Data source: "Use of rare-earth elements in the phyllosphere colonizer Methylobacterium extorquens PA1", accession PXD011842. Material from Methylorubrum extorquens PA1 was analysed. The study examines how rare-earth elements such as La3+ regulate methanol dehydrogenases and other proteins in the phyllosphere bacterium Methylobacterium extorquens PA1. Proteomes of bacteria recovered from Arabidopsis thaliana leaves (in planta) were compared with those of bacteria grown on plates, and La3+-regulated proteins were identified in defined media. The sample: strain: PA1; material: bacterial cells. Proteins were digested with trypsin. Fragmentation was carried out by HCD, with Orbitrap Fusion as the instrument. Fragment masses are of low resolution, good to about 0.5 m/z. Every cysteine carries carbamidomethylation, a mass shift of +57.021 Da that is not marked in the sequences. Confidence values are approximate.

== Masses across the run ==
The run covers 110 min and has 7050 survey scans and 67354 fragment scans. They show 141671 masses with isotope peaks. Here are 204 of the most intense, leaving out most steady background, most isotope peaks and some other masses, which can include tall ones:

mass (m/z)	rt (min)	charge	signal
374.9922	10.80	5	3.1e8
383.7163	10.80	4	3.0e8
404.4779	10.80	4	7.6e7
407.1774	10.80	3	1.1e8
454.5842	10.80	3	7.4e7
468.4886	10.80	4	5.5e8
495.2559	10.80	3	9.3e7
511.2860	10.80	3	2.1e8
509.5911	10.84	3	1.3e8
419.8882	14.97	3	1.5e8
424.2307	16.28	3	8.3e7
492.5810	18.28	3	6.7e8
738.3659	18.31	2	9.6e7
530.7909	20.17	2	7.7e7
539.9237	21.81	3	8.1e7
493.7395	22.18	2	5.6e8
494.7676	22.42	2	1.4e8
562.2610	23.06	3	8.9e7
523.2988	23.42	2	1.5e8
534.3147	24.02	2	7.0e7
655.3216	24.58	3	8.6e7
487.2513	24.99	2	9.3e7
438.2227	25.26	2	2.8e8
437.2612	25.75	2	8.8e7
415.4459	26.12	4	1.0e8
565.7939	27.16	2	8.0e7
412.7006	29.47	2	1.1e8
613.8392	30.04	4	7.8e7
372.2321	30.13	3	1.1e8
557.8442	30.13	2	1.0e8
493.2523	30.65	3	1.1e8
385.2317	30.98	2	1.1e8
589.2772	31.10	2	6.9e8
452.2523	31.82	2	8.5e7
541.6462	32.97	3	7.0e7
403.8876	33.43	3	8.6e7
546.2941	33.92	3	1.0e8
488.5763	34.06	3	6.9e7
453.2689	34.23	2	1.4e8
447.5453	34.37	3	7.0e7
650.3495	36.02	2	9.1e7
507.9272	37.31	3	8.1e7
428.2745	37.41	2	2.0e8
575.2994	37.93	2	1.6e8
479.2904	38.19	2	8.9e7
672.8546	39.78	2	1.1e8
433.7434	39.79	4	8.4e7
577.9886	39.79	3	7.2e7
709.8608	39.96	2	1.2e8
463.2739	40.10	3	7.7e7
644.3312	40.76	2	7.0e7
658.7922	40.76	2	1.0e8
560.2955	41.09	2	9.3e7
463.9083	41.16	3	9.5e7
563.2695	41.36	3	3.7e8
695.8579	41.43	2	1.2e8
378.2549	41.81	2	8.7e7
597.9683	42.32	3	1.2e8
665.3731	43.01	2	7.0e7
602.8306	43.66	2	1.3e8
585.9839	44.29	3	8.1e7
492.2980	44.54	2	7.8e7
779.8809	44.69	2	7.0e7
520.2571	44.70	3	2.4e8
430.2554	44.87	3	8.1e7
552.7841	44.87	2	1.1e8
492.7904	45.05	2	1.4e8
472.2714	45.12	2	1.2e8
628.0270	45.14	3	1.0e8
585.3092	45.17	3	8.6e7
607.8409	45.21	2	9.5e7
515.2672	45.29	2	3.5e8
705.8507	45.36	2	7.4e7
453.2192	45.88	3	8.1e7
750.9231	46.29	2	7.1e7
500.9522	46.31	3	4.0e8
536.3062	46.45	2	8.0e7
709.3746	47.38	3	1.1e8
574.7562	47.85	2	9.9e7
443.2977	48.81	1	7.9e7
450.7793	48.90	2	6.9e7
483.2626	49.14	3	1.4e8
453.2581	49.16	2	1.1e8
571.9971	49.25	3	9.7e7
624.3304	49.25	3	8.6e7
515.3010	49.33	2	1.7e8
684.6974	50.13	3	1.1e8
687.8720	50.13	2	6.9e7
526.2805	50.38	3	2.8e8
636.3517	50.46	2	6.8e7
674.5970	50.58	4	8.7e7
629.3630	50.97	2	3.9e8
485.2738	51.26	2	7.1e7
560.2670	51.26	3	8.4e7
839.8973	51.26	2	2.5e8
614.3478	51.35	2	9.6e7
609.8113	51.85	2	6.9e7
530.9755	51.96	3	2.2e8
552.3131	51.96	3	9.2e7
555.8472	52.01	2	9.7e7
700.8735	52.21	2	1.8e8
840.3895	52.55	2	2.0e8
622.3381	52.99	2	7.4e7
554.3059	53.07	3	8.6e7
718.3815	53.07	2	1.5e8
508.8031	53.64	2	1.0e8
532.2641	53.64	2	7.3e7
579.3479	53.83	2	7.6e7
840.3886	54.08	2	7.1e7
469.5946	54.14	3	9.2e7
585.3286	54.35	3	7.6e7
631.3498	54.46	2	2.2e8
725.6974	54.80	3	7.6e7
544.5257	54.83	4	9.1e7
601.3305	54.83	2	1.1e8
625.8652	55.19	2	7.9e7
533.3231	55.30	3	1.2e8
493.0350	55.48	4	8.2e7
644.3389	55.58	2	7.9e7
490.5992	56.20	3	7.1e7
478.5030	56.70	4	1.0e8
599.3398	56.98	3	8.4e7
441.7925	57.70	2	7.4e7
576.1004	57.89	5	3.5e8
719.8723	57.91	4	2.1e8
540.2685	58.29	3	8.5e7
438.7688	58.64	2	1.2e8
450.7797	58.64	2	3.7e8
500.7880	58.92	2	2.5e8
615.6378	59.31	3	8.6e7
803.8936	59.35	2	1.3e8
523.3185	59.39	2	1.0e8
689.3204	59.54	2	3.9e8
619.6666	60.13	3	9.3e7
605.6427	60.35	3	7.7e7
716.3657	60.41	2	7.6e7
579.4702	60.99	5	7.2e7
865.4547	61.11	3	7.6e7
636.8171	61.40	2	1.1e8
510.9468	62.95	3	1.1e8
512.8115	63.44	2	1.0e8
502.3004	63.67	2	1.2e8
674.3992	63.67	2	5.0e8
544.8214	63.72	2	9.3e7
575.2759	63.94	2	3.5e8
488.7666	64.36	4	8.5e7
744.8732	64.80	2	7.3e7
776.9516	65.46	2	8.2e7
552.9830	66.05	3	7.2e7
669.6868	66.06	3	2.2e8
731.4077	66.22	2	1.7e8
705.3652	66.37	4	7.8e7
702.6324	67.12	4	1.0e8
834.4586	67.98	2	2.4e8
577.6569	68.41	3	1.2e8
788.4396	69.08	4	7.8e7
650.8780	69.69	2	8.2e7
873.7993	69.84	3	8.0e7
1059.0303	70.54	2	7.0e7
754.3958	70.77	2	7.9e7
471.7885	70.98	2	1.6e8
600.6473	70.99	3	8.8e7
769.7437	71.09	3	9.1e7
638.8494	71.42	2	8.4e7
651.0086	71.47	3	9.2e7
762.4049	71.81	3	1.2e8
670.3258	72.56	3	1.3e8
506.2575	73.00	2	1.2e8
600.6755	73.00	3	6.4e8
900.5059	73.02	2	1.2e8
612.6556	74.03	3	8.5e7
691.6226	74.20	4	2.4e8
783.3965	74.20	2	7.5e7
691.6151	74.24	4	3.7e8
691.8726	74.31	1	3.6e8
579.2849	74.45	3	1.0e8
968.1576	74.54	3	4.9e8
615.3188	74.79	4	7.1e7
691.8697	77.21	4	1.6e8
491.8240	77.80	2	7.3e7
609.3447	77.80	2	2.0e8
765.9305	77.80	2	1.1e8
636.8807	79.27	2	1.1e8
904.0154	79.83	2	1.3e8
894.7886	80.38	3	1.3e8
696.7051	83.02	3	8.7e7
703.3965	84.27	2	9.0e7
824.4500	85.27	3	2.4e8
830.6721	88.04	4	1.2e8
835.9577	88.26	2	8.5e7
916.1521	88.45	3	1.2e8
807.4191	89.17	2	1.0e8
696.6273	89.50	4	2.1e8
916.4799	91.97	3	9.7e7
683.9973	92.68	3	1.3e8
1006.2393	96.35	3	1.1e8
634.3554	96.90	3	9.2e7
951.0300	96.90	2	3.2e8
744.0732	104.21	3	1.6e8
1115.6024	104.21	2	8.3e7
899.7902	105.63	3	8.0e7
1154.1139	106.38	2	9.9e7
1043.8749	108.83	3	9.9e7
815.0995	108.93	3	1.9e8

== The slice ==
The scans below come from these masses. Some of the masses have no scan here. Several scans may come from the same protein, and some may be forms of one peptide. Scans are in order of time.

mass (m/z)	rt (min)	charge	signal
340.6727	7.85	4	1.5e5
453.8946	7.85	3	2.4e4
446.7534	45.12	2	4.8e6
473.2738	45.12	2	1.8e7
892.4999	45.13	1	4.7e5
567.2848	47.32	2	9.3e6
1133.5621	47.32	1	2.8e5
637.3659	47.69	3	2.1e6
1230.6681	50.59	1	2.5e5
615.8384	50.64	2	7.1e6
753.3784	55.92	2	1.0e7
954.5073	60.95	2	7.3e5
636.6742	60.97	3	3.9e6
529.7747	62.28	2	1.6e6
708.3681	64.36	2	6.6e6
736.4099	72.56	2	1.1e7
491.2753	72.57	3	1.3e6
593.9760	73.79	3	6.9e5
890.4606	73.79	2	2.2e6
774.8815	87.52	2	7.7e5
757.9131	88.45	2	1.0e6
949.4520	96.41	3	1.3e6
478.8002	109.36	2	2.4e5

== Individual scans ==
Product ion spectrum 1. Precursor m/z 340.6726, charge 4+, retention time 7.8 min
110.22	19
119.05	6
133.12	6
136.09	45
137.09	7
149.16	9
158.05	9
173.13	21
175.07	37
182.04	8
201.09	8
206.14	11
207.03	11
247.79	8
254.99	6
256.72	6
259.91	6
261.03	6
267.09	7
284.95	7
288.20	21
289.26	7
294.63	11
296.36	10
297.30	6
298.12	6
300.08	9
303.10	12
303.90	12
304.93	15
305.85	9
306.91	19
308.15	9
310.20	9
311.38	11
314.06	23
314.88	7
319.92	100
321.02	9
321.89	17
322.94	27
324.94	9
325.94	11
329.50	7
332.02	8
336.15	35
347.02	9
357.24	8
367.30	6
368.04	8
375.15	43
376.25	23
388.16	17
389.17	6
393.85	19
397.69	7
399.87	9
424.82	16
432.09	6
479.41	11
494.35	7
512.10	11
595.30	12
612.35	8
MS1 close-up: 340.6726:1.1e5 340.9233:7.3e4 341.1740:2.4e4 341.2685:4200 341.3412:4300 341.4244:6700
Annotated peaks:
175.07 → y1 +R
288.20 → y2 +I
375.15 → y3 +S
512.10 → y4 +H
256.72 → y4(2+)
319.92 → b2 +YR
595.30 → b4 +CD
298.12 → b4(2+)
424.82 → b6(2+) +RP
158.05 → y1-NH3
303.10 → b2-NH3
336.15 → precursor-H2O(4+)
136.09 → imm(Y)
Assignment: YRCDRPHSIR
How sure: 0.99
From: Helix-turn-helix transcriptional regulator (BK022_13645, A0A1S1P4R0, Methylorubrum extorquens)

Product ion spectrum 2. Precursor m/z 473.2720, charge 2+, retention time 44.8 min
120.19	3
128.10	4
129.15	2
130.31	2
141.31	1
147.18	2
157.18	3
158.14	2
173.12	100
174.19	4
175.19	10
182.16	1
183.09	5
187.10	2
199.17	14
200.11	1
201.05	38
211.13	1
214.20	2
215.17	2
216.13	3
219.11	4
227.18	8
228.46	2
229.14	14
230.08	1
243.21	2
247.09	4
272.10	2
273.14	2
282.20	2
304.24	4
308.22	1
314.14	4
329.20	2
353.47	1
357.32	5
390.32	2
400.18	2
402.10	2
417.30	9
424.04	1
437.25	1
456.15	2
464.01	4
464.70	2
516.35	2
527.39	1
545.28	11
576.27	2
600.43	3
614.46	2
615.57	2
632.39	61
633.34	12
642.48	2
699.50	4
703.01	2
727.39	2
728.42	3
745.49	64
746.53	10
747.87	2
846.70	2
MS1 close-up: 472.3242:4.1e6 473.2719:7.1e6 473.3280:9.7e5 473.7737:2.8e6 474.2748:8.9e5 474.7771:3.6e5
Annotated peaks:
175.19 → y1 +R
304.24 → y2 +E
417.30 → y3 +I
545.28 → y4 +Q
632.39 → y5 +S
745.49 → y6 +I
201.05 → b2 +SI
314.14 → b3 +I
157.18 → y1-H2O
400.18 → y3-NH3
727.39 → y6-H2O
728.42 → y6-NH3
183.09 → b2-H2O
173.12 → a2
633.34 → y5 isotope
746.53 → y6 isotope
Assignment: SIISQIER
How sure: 0.99
From: Helix-turn-helix transcriptional regulator (BK022_13645, A0A1S1P4R0, Methylorubrum extorquens)

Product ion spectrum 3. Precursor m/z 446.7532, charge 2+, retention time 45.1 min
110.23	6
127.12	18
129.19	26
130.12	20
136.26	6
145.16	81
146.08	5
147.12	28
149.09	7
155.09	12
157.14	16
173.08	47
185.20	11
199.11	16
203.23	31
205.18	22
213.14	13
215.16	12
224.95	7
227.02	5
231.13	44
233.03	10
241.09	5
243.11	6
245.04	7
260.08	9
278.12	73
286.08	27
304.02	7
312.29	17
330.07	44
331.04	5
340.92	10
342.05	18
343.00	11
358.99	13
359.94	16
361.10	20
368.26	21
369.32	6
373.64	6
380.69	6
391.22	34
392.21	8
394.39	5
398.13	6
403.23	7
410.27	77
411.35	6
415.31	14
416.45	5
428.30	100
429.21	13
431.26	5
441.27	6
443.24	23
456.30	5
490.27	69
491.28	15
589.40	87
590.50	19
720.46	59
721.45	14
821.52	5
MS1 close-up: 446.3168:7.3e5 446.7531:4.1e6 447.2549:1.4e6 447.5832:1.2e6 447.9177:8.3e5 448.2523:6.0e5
Annotated peaks:
147.12 → y1 +K
278.12 → y2 +M
391.22 → y3 +I
490.27 → y4 +V
589.40 → y5 +V
720.46 → y6 +M
821.52 → y7 +T
173.08 → b2 +AT
304.02 → b3 +M
403.23 → b4 +V
129.19 → y1-H2O
260.08 → y2-H2O
155.09 → b2-H2O
286.08 → b3-H2O
145.16 → a2
392.21 → y3 isotope
491.28 → y4 isotope
590.50 → y5 isotope
721.45 → y6 isotope
Assignment: ATMVVIMK
How sure: 0.99
From: Helix-turn-helix transcriptional regulator (BK022_13645, A0A1S1P4R0, Methylorubrum extorquens)

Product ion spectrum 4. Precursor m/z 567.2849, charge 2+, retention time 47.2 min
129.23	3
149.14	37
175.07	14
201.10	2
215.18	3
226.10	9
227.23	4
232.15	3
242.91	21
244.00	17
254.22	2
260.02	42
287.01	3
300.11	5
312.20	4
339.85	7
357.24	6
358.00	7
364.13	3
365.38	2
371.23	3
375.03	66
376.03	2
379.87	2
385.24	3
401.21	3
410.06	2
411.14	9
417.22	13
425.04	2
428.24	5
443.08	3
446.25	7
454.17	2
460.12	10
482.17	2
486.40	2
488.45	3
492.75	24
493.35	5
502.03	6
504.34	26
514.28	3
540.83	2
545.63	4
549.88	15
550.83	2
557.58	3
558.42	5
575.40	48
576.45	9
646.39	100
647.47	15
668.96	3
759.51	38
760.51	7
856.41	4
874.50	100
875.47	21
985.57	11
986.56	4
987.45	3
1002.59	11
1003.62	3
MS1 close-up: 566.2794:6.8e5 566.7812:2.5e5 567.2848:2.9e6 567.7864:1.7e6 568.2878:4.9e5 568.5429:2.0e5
Annotated peaks:
175.07 → y1 +R
417.22 → y3 +LE
504.34 → y4 +S
575.40 → y5 +A
646.39 → y6 +A
759.51 → y7 +I
874.50 → y8 +D
1002.59 → y9 +Q
260.02 → b2 +MQ
375.03 → b3 +D
856.41 → y8-H2O
985.57 → y9-NH3
492.75 → y9-H2O(2+)
357.24 → b3-H2O
232.15 → a2
460.12 → a4
376.03 → b3 isotope
576.45 → y5 isotope
647.47 → y6 isotope
760.51 → y7 isotope
875.47 → y8 isotope
986.56 → y9-NH3 isotope
1003.62 → y9 isotope
Assignment: MQDIAASLER
How sure: 0.99
From: Helix-turn-helix transcriptional regulator (BK022_13645, A0A1S1P4R0, Methylorubrum extorquens)

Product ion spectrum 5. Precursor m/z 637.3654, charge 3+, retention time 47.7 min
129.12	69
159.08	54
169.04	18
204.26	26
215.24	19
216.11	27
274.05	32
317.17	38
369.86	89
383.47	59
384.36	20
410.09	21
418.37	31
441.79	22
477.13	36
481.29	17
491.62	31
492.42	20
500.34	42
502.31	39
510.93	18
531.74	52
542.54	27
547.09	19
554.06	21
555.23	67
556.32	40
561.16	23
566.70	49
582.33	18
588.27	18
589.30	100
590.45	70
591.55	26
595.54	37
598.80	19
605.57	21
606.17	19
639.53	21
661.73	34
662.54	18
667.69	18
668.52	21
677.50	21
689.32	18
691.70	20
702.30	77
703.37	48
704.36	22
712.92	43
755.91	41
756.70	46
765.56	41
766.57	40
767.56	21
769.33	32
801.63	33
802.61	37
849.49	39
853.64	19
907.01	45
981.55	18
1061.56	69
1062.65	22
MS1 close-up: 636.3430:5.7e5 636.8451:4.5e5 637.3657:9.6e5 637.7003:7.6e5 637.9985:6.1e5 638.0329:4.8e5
Annotated peaks:
317.17 → y3 +LGK
159.08 → y3(2+)
502.31 → y5 +GQ
589.30 → y6 +S
702.30 → y7 +L
801.63 → y8 +V
981.55 → b10
555.23 → b11(2+) +Q
661.73 → b13(2+) +VL
129.12 → y1-H2O
Assignment: GRPKDLVSGAQVLSGQLGK
How sure: 0.99
From: Helix-turn-helix transcriptional regulator (BK022_13645, A0A1S1P4R0, Methylorubrum extorquens)

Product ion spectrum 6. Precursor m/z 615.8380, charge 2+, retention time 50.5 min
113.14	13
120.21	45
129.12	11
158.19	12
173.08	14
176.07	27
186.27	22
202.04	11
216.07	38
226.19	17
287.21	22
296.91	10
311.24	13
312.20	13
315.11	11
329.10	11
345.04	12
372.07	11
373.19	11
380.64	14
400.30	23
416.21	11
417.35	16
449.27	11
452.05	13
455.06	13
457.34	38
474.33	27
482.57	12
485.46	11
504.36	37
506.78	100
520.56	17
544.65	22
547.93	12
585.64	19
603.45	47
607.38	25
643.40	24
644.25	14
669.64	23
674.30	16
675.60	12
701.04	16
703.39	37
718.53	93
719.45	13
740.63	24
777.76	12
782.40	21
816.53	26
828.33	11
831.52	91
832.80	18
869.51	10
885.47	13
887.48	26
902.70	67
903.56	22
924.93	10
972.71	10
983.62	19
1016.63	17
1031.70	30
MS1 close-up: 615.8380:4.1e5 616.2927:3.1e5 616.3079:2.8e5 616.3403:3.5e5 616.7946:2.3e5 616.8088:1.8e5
Annotated peaks:
417.35 → y3 +IER
504.36 → y4 +S
603.45 → y5 +V
718.53 → y6 +D
831.52 → y7 +L
902.70 → y8 +A
452.05 → y8(2+)
400.30 → b4
158.19 → y1-NH3
287.21 → y2-NH3
311.24 → b3-H2O
719.45 → y6 isotope
903.56 → y8 isotope
Assignment: LSQALDVSIER
How sure: 0.99
From: Helix-turn-helix transcriptional regulator (BK022_13645, A0A1S1P4R0, Methylorubrum extorquens)

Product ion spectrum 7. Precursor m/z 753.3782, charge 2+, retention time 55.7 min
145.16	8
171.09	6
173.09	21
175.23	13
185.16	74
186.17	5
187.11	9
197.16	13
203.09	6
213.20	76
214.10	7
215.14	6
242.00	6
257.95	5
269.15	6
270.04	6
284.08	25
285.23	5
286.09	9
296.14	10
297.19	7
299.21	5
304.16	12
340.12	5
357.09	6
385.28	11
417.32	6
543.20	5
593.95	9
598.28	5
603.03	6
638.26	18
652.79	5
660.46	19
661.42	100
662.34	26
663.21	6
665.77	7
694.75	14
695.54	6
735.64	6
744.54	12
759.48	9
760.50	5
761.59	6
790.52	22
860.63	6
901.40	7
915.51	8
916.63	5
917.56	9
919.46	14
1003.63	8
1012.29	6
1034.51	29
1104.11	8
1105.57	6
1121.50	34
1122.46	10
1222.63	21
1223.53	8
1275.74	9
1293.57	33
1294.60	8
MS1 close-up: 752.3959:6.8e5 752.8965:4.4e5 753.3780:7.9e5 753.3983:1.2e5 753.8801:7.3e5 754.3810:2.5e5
Annotated peaks:
175.23 → y1 +R
304.16 → y2 +E
417.32 → y3 +I
661.42 → y5 +PF
790.52 → y6 +E
919.46 → y7 +E
1034.51 → y8 +D
1121.50 → y9 +S
1222.63 → y10 +T
1293.57 → y11 +A
213.20 → b2 +VL
284.08 → b3 +A
385.28 → b4 +T
286.09 → y2-H2O
901.40 → y7-H2O
185.16 → a2
744.54 → precursor-H2O(2+)
662.34 → y5 isotope
1122.46 → y9 isotope
1223.53 → y10 isotope
1294.60 → y11 isotope
Assignment: VLATSDEEPFIER
How sure: 0.99
From: Helix-turn-helix transcriptional regulator (BK022_13645, A0A1S1P4R0, Methylorubrum extorquens)

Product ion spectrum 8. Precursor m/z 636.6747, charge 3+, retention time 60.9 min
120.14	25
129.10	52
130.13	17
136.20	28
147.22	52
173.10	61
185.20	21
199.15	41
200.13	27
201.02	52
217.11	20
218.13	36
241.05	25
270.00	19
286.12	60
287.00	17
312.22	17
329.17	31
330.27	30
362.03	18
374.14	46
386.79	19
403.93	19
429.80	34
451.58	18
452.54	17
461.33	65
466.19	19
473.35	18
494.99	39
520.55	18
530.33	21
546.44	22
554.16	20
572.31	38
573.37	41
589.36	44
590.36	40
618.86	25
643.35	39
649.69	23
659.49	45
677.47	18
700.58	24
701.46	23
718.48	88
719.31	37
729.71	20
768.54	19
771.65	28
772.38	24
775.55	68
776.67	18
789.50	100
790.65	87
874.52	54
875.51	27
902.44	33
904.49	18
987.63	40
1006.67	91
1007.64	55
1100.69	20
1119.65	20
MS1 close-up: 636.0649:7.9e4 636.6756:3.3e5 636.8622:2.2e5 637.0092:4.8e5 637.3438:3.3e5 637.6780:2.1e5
Annotated peaks:
147.22 → y1 +K
218.13 → y2 +A
461.33 → y5 +SGV
589.36 → y6 +Q
718.48 → y7 +E
789.50 → y8 +A
902.44 → y9 +L
677.47 → b6
1006.67 → b9 +LSE
1119.65 → b10 +L
129.10 → y1-H2O
573.37 → b5-NH3
494.99 → b9-H2O(2+)
136.20 → imm(Y)
719.31 → y7 isotope
1007.64 → b9 isotope
Assignment: KAYNLSLSELAEQSGVAK
How sure: 0.99
From: Helix-turn-helix transcriptional regulator (BK022_13645, A0A1S1P4R0, Methylorubrum extorquens)

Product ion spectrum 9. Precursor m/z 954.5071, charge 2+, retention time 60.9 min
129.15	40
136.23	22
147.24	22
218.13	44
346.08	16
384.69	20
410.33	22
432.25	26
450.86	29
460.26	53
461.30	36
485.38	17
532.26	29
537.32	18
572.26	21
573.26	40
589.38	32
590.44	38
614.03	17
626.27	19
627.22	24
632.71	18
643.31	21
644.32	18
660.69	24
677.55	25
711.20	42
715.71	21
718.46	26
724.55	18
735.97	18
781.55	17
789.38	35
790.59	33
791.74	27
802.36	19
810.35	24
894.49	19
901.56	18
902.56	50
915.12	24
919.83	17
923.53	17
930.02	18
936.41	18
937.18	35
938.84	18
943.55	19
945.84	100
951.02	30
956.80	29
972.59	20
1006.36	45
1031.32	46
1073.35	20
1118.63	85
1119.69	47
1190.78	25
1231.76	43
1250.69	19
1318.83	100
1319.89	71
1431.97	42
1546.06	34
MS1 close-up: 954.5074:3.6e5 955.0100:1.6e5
The same neutral mass as scan 8, in a different charge state and at about the same time. Shared peaks include scan 8's b6, b9, y1, y2, y6, y7, y8 and y9.
Annotated peaks:
147.24 → y1 +K
218.13 → y2 +A
589.38 → y6
718.46 → y7 +E
789.38 → y8 +A
902.56 → y9 +L
1031.32 → y10 +E
1118.63 → y11 +S
1231.76 → y12 +L
1318.83 → y13 +S
1431.97 → y14 +L
1546.06 → y15 +N
590.44 → b5
677.55 → b6 +S
1006.36 → b9 +LSE
1190.78 → b11 +LA
724.55 → b13(2+) +EQ
129.15 → y1-H2O
346.08 → b3-NH3
460.26 → b4-NH3
573.26 → b5-NH3
572.26 → b5-H2O or y6-NH3
945.84 → precursor-H2O(2+)
136.23 → imm(Y)
1319.89 → y13 isotope
Assignment: KAYNLSLSELAEQSGVAK
How sure: 0.99
From: Helix-turn-helix transcriptional regulator (BK022_13645, A0A1S1P4R0, Methylorubrum extorquens)

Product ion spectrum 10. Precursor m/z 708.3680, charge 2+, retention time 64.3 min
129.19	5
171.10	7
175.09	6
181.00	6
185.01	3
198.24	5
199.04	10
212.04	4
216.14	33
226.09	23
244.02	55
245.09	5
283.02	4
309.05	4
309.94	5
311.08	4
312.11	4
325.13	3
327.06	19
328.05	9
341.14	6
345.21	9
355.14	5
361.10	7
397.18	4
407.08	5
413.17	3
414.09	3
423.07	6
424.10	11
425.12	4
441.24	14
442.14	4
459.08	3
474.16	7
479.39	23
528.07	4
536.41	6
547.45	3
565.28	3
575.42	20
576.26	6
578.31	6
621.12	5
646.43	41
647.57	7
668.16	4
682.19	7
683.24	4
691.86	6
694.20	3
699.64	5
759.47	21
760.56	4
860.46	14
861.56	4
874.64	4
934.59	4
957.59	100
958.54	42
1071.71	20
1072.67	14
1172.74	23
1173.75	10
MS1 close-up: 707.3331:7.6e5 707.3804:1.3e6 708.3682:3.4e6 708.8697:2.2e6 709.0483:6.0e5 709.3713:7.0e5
Annotated peaks:
175.09 → y1 +R
361.10 → y2 +W
474.16 → y3 +I
575.42 → y4 +T
646.43 → y5 +A
759.47 → y6 +L
860.46 → y7 +T
957.59 → y8 +P
479.39 → y8(2+)
1071.71 → y9 +N
536.41 → y9(2+)
1172.74 → y10 +T
244.02 → b2 +NE
345.21 → b3 +T
459.08 → b4 +N
226.09 → b2-H2O
327.06 → b3-H2O
441.24 → b4-H2O
216.14 → a2
576.26 → y4 isotope
647.57 → y5 isotope
760.56 → y6 isotope
861.56 → y7 isotope
958.54 → y8 isotope
1072.67 → y9 isotope
1173.75 → y10 isotope
Assignment: NETNPTLATIWR
How sure: 0.99
From: Helix-turn-helix transcriptional regulator (BK022_13645, A0A1S1P4R0, Methylorubrum extorquens)

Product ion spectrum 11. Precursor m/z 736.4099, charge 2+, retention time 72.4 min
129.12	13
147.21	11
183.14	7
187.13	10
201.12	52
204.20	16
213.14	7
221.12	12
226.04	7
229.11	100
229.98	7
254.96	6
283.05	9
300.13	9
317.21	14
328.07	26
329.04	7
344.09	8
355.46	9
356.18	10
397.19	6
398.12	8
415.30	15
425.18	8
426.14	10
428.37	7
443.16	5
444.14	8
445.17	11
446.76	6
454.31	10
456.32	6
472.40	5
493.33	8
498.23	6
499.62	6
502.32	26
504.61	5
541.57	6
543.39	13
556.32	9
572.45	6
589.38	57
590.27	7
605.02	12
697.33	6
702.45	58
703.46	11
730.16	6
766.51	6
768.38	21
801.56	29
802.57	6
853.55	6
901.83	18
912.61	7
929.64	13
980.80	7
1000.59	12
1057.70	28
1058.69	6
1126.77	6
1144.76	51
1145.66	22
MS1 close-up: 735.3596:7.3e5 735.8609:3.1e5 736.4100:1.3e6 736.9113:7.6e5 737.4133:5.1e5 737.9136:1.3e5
Relative to scan 5, this peptide measures about 438.27 Da lighter. The peaks in common include scan 5's y3, y5, y6, y7 and y8. Shifted by that mass: scan 5's b10 to 543.39 (b6 here).
Annotated peaks:
147.21 → y1 +K
204.20 → y2 +G
317.21 → y3 +L
502.32 → y5 +GQ
589.38 → y6 +S
702.45 → y7 +L
801.56 → y8 +V
929.64 → y9 +Q
1000.59 → y10 +A
1057.70 → y11 +G
1144.76 → y12 +S
229.11 → b2 +DL
415.30 → b4 +VS
472.40 → b5 +G
543.39 → b6 +A
129.12 → y1-H2O
187.13 → y2-NH3
428.37 → y4-NH3
572.45 → y6-NH3
912.61 → y9-NH3
456.32 → y9-H2O(2+)
1126.77 → y12-H2O
397.19 → b4-H2O
454.31 → b5-H2O
201.12 → a2
300.13 → a3 or y3-NH3
590.27 → y6 isotope
703.46 → y7 isotope
802.57 → y8 isotope
1058.69 → y11 isotope
1145.66 → y12 isotope
Assignment: DLVSGAQVLSGQLGK
How sure: 0.99
From: Helix-turn-helix transcriptional regulator (BK022_13645, A0A1S1P4R0, Methylorubrum extorquens)

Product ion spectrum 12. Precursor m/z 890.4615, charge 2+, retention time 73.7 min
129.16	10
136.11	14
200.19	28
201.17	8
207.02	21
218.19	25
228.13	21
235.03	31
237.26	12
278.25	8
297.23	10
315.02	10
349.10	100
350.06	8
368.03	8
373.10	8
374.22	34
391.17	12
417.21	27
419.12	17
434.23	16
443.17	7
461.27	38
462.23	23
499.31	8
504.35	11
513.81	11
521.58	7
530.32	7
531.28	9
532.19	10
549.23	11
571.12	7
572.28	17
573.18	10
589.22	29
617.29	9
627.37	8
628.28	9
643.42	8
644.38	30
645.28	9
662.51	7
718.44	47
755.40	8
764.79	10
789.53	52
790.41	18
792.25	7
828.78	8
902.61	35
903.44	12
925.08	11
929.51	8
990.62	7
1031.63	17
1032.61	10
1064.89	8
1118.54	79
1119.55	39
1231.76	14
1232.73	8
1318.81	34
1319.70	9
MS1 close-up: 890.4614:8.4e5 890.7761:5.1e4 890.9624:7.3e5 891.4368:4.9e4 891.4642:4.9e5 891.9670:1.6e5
Relative to scan 9, this peptide measures about 128.09 Da lighter. Recurring here: scan 9's y6, y7, y8, y9, y10, y11, y12 and y13. Moved by the same mass: that scan's b6 to 549.23 (b5 here).
Annotated peaks:
218.19 → y2 +AK
374.22 → y4 +GV
461.27 → y5 +S
589.22 → y6 +Q
718.44 → y7 +E
789.53 → y8 +A
902.61 → y9 +L
1031.63 → y10 +E
1118.54 → y11 +S
1231.76 → y12 +L
1318.81 → y13 +S
235.03 → b2 +AY
349.10 → b3 +N
549.23 → b5 +LS
662.51 → b6 +L
129.16 → y1-H2O
200.19 → y2-H2O
572.28 → y6-NH3
531.28 → b5-H2O
532.19 → b5-NH3
644.38 → b6-H2O
207.02 → a2
434.23 → a4
136.11 → imm(Y)
350.06 → b3 isotope
790.41 → y8 isotope
903.44 → y9 isotope
1032.61 → y10 isotope
1119.55 → y11 isotope
1232.73 → y12 isotope
Assignment: AYNLSLSELAEQSGVAK
How sure: 0.99
From: Helix-turn-helix transcriptional regulator (BK022_13645, A0A1S1P4R0, Methylorubrum extorquens)

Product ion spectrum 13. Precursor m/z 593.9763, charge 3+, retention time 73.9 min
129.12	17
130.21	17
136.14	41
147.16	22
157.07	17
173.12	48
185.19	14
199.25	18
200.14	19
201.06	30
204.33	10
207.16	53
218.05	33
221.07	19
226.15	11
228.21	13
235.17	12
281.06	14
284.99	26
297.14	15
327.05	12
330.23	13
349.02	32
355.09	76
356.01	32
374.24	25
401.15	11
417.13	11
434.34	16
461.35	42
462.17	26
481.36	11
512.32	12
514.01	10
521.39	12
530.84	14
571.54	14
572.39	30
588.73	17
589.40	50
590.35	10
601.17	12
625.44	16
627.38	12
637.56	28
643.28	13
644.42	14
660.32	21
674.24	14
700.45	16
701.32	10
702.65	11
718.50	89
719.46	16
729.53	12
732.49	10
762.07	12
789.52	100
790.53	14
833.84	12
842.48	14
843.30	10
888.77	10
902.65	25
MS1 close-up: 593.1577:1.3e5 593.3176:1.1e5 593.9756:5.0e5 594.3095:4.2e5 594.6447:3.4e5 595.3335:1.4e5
Same neutral mass as scan 12, in a different charge state and at about the same time. Shared peaks include that scan's b3, y2, y4, y5, y6, y7, y8 and y9.
Annotated peaks:
147.16 → y1 +K
218.05 → y2 +A
374.24 → y4 +GV
461.35 → y5 +S
589.40 → y6 +Q
718.50 → y7 +E
789.52 → y8 +A
902.65 → y9 +L
235.17 → b2 +AY
349.02 → b3 +N
129.12 → y1-H2O
572.39 → y6-NH3
700.45 → y7-H2O
644.42 → b6-H2O
207.16 → a2
660.32 → b12(2+) or y13(2+)
732.49 → b14(2+) or b7-NH3
136.14 → imm(Y)
590.35 → y6 isotope
719.46 → y7 isotope
790.53 → y8 isotope
Assignment: AYNLSLSELAEQSGVAK
How sure: 0.99
From: Helix-turn-helix transcriptional regulator (BK022_13645, A0A1S1P4R0, Methylorubrum extorquens)

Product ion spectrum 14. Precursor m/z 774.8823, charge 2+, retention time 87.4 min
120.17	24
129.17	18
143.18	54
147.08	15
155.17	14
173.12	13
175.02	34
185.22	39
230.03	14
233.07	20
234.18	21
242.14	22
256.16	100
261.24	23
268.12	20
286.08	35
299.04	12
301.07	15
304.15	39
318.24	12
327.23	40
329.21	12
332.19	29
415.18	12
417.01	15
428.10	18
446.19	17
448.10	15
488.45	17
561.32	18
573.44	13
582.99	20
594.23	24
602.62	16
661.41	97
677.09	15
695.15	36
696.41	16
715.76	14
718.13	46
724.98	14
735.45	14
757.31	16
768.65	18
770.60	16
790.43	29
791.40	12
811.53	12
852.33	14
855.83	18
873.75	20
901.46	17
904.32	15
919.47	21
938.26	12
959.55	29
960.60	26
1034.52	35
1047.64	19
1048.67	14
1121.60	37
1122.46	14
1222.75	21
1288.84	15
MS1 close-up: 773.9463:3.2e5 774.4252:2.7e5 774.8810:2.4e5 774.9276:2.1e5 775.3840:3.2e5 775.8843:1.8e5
Compared with scan 7, this peptide measures about 43.01 Da heavier. Recurring here: that scan's y1, y2, y5, y6, y7, y8 and y9. Moved by the same mass: scan 7's b2 to 256.16, b3 to 327.23.
Annotated peaks:
175.02 → y1 +R
304.15 → y2 +E
661.41 → y5 +PFI
790.43 → y6 +E
919.47 → y7 +E
1034.52 → y8 +D
1121.60 → y9 +S
561.32 → y9(2+)
143.18 → b1 +(+43.01)-V
256.16 → b2 +L
327.23 → b3 +A
901.46 → y7-H2O
120.17 → imm(F)
791.40 → y6 isotope
1122.46 → y9 isotope
Assignment: (+43.01)-VLATSDEEPFIER
How sure: 0.90
From: Helix-turn-helix transcriptional regulator (BK022_13645, A0A1S1P4R0, Methylorubrum extorquens)

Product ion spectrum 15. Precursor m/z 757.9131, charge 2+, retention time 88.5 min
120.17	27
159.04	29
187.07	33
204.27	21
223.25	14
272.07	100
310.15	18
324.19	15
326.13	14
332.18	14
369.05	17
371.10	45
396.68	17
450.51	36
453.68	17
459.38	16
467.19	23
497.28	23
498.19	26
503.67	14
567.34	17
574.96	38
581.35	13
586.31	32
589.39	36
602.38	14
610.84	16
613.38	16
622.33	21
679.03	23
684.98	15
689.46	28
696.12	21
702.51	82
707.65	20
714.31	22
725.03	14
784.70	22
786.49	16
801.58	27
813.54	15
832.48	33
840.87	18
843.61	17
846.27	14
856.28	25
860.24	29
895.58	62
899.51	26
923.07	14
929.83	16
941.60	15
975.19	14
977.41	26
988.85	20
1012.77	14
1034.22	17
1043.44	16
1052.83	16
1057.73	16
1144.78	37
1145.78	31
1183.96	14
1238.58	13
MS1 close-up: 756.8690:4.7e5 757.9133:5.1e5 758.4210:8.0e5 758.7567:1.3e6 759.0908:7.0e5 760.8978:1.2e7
Relative to scan 11, this peptide measures about 43.01 Da heavier. The peaks in common include scan 11's y2, y6, y7, y8, y11 and y12. Shifted by that mass: that scan's b2 to 272.07, b6 to 586.31.
Annotated peaks:
204.27 → y2 +GK
589.39 → y6
702.51 → y7 +L
801.58 → y8 +V
1057.73 → y11 +GAQ
1144.78 → y12 +S
622.33 → y13(2+) +V
679.03 → y14(2+) +L
159.04 → b1 +(+43.01)-D
272.07 → b2 +L
371.10 → b3 +V
586.31 → b6 +SGA
714.31 → b7 +Q
813.54 → b8 +V
497.28 → b5-H2O
1145.78 → y12 isotope
Assignment: (+43.01)-DLVSGAQVLSGQLGK
How sure: 0.85
Also possible: anything else (0.15)
From: Helix-turn-helix transcriptional regulator (BK022_13645, A0A1S1P4R0, Methylorubrum extorquens)

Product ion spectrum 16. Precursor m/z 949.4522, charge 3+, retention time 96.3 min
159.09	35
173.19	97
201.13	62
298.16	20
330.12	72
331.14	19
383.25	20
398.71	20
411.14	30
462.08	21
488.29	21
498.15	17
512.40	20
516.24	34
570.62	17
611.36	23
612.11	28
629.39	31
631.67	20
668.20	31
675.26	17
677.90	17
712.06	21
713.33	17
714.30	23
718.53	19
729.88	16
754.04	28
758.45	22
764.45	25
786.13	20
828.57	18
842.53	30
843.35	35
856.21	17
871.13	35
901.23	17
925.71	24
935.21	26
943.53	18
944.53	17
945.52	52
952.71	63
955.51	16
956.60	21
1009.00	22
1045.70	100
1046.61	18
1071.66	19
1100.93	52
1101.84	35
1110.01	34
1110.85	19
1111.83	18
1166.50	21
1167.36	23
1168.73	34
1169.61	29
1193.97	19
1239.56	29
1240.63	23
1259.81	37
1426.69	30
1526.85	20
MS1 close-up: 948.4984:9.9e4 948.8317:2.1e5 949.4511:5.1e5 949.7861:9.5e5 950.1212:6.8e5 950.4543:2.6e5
Annotated peaks:
713.33 → y6
842.53 → y7 +E
955.51 → y8 +L
1239.56 → y12
677.90 → y13(2+) +D
1526.85 → y15 +TA
871.13 → y17(2+) +DV
952.71 → y18(2+) +Y
1045.70 → y19(2+) +W
1110.01 → y20(2+) +Q
1166.50 → y21(2+) +L
201.13 → b2 +TV
330.12 → b3 +E
516.24 → b4 +W
629.39 → b5 +L
498.15 → b4-H2O
173.19 → a2
488.29 → a4
1168.73 → b21(2+) or y11
159.09 → imm(W)
1240.63 → y12 isotope
Assignment: TVEWLQWYDVTADAGGVLESDAHQR
How sure: 0.99
From: Helix-turn-helix transcriptional regulator (BK022_13645, A0A1S1P4R0, Methylorubrum extorquens)

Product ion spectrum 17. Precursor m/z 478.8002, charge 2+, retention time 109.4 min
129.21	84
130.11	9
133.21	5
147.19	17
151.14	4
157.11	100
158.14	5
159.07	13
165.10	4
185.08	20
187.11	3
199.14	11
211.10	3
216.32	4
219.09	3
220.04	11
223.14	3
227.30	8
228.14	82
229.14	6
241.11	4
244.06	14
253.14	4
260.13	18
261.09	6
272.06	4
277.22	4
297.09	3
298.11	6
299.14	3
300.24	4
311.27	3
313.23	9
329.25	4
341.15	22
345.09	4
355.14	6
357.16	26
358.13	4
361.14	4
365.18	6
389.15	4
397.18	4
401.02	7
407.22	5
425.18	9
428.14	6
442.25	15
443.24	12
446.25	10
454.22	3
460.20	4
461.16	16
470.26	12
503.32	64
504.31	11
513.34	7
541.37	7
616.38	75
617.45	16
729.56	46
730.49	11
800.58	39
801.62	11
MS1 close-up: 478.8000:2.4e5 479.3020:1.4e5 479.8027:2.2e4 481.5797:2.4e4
Annotated peaks:
147.19 → y1 +K
260.13 → y2 +I
446.25 → y3 +W
503.32 → y4 +G
616.38 → y5 +I
729.56 → y6 +I
800.58 → y7 +A
157.11 → b1 +(+43.01)-L
228.14 → b2 +A
341.15 → b3 +I
454.22 → b4 +I
313.23 → a3
129.21 → a1 or y1-H2O
159.07 → imm(W)
504.31 → y4 isotope
617.45 → y5 isotope
730.49 → y6 isotope
801.62 → y7 isotope
Assignment: (+43.01)-LAIIGWIK
How sure: 0.85
Also possible: anything else (0.15)
From: Helix-turn-helix transcriptional regulator (BK022_13645, A0A1S1P4R0, Methylorubrum extorquens)

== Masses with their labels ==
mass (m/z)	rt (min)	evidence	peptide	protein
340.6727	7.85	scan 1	YRCDRPHSIR	Helix-turn-helix transcriptional regulator (A0A1S1P4R0)
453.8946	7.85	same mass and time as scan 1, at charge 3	YRCDRPHSIR	Helix-turn-helix transcriptional regulator (A0A1S1P4R0)
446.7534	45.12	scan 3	ATMVVIMK	Helix-turn-helix transcriptional regulator (A0A1S1P4R0)
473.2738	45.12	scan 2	SIISQIER	Helix-turn-helix transcriptional regulator (A0A1S1P4R0)
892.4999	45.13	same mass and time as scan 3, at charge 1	ATMVVIMK	Helix-turn-helix transcriptional regulator (A0A1S1P4R0)
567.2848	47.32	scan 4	MQDIAASLER	Helix-turn-helix transcriptional regulator (A0A1S1P4R0)
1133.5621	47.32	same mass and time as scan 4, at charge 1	MQDIAASLER	Helix-turn-helix transcriptional regulator (A0A1S1P4R0)
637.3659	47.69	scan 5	GRPKDLVSGAQVLSGQLGK	Helix-turn-helix transcriptional regulator (A0A1S1P4R0)
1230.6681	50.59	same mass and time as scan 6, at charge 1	LSQALDVSIER	Helix-turn-helix transcriptional regulator (A0A1S1P4R0)
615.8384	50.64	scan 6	LSQALDVSIER	Helix-turn-helix transcriptional regulator (A0A1S1P4R0)
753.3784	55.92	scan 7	VLATSDEEPFIER	Helix-turn-helix transcriptional regulator (A0A1S1P4R0)
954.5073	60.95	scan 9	KAYNLSLSELAEQSGVAK	Helix-turn-helix transcriptional regulator (A0A1S1P4R0)
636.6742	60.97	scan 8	KAYNLSLSELAEQSGVAK	Helix-turn-helix transcriptional regulator (A0A1S1P4R0)
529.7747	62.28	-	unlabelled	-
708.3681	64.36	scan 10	NETNPTLATIWR	Helix-turn-helix transcriptional regulator (A0A1S1P4R0)
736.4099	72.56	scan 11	DLVSGAQVLSGQLGK	Helix-turn-helix transcriptional regulator (A0A1S1P4R0)
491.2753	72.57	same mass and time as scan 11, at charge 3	DLVSGAQVLSGQLGK	Helix-turn-helix transcriptional regulator (A0A1S1P4R0)
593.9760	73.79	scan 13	AYNLSLSELAEQSGVAK	Helix-turn-helix transcriptional regulator (A0A1S1P4R0)
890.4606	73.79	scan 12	AYNLSLSELAEQSGVAK	Helix-turn-helix transcriptional regulator (A0A1S1P4R0)
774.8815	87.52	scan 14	(+43.01)-VLATSDEEPFIER	Helix-turn-helix transcriptional regulator (A0A1S1P4R0)
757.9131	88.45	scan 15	(+43.01)-DLVSGAQVLSGQLGK	Helix-turn-helix transcriptional regulator (A0A1S1P4R0)
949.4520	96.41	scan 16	TVEWLQWYDVTADAGGVLESDAHQR	Helix-turn-helix transcriptional regulator (A0A1S1P4R0)
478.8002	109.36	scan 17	(+43.01)-LAIIGWIK	Helix-turn-helix transcriptional regulator (A0A1S1P4R0)

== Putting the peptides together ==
- Scans 1, 2, 3, 4, 5, 6, 7, 8, 9, 10, 11, 12, 13, 14, 15, 16 and 17: 13 peptides of Helix-turn-helix transcriptional regulator (BK022_13645, A0A1S1P4R0, Methylorubrum extorquens). These scans cover residues 1-29, 36-97, 115-147, 179-188 and 197-204 of its 209 residues.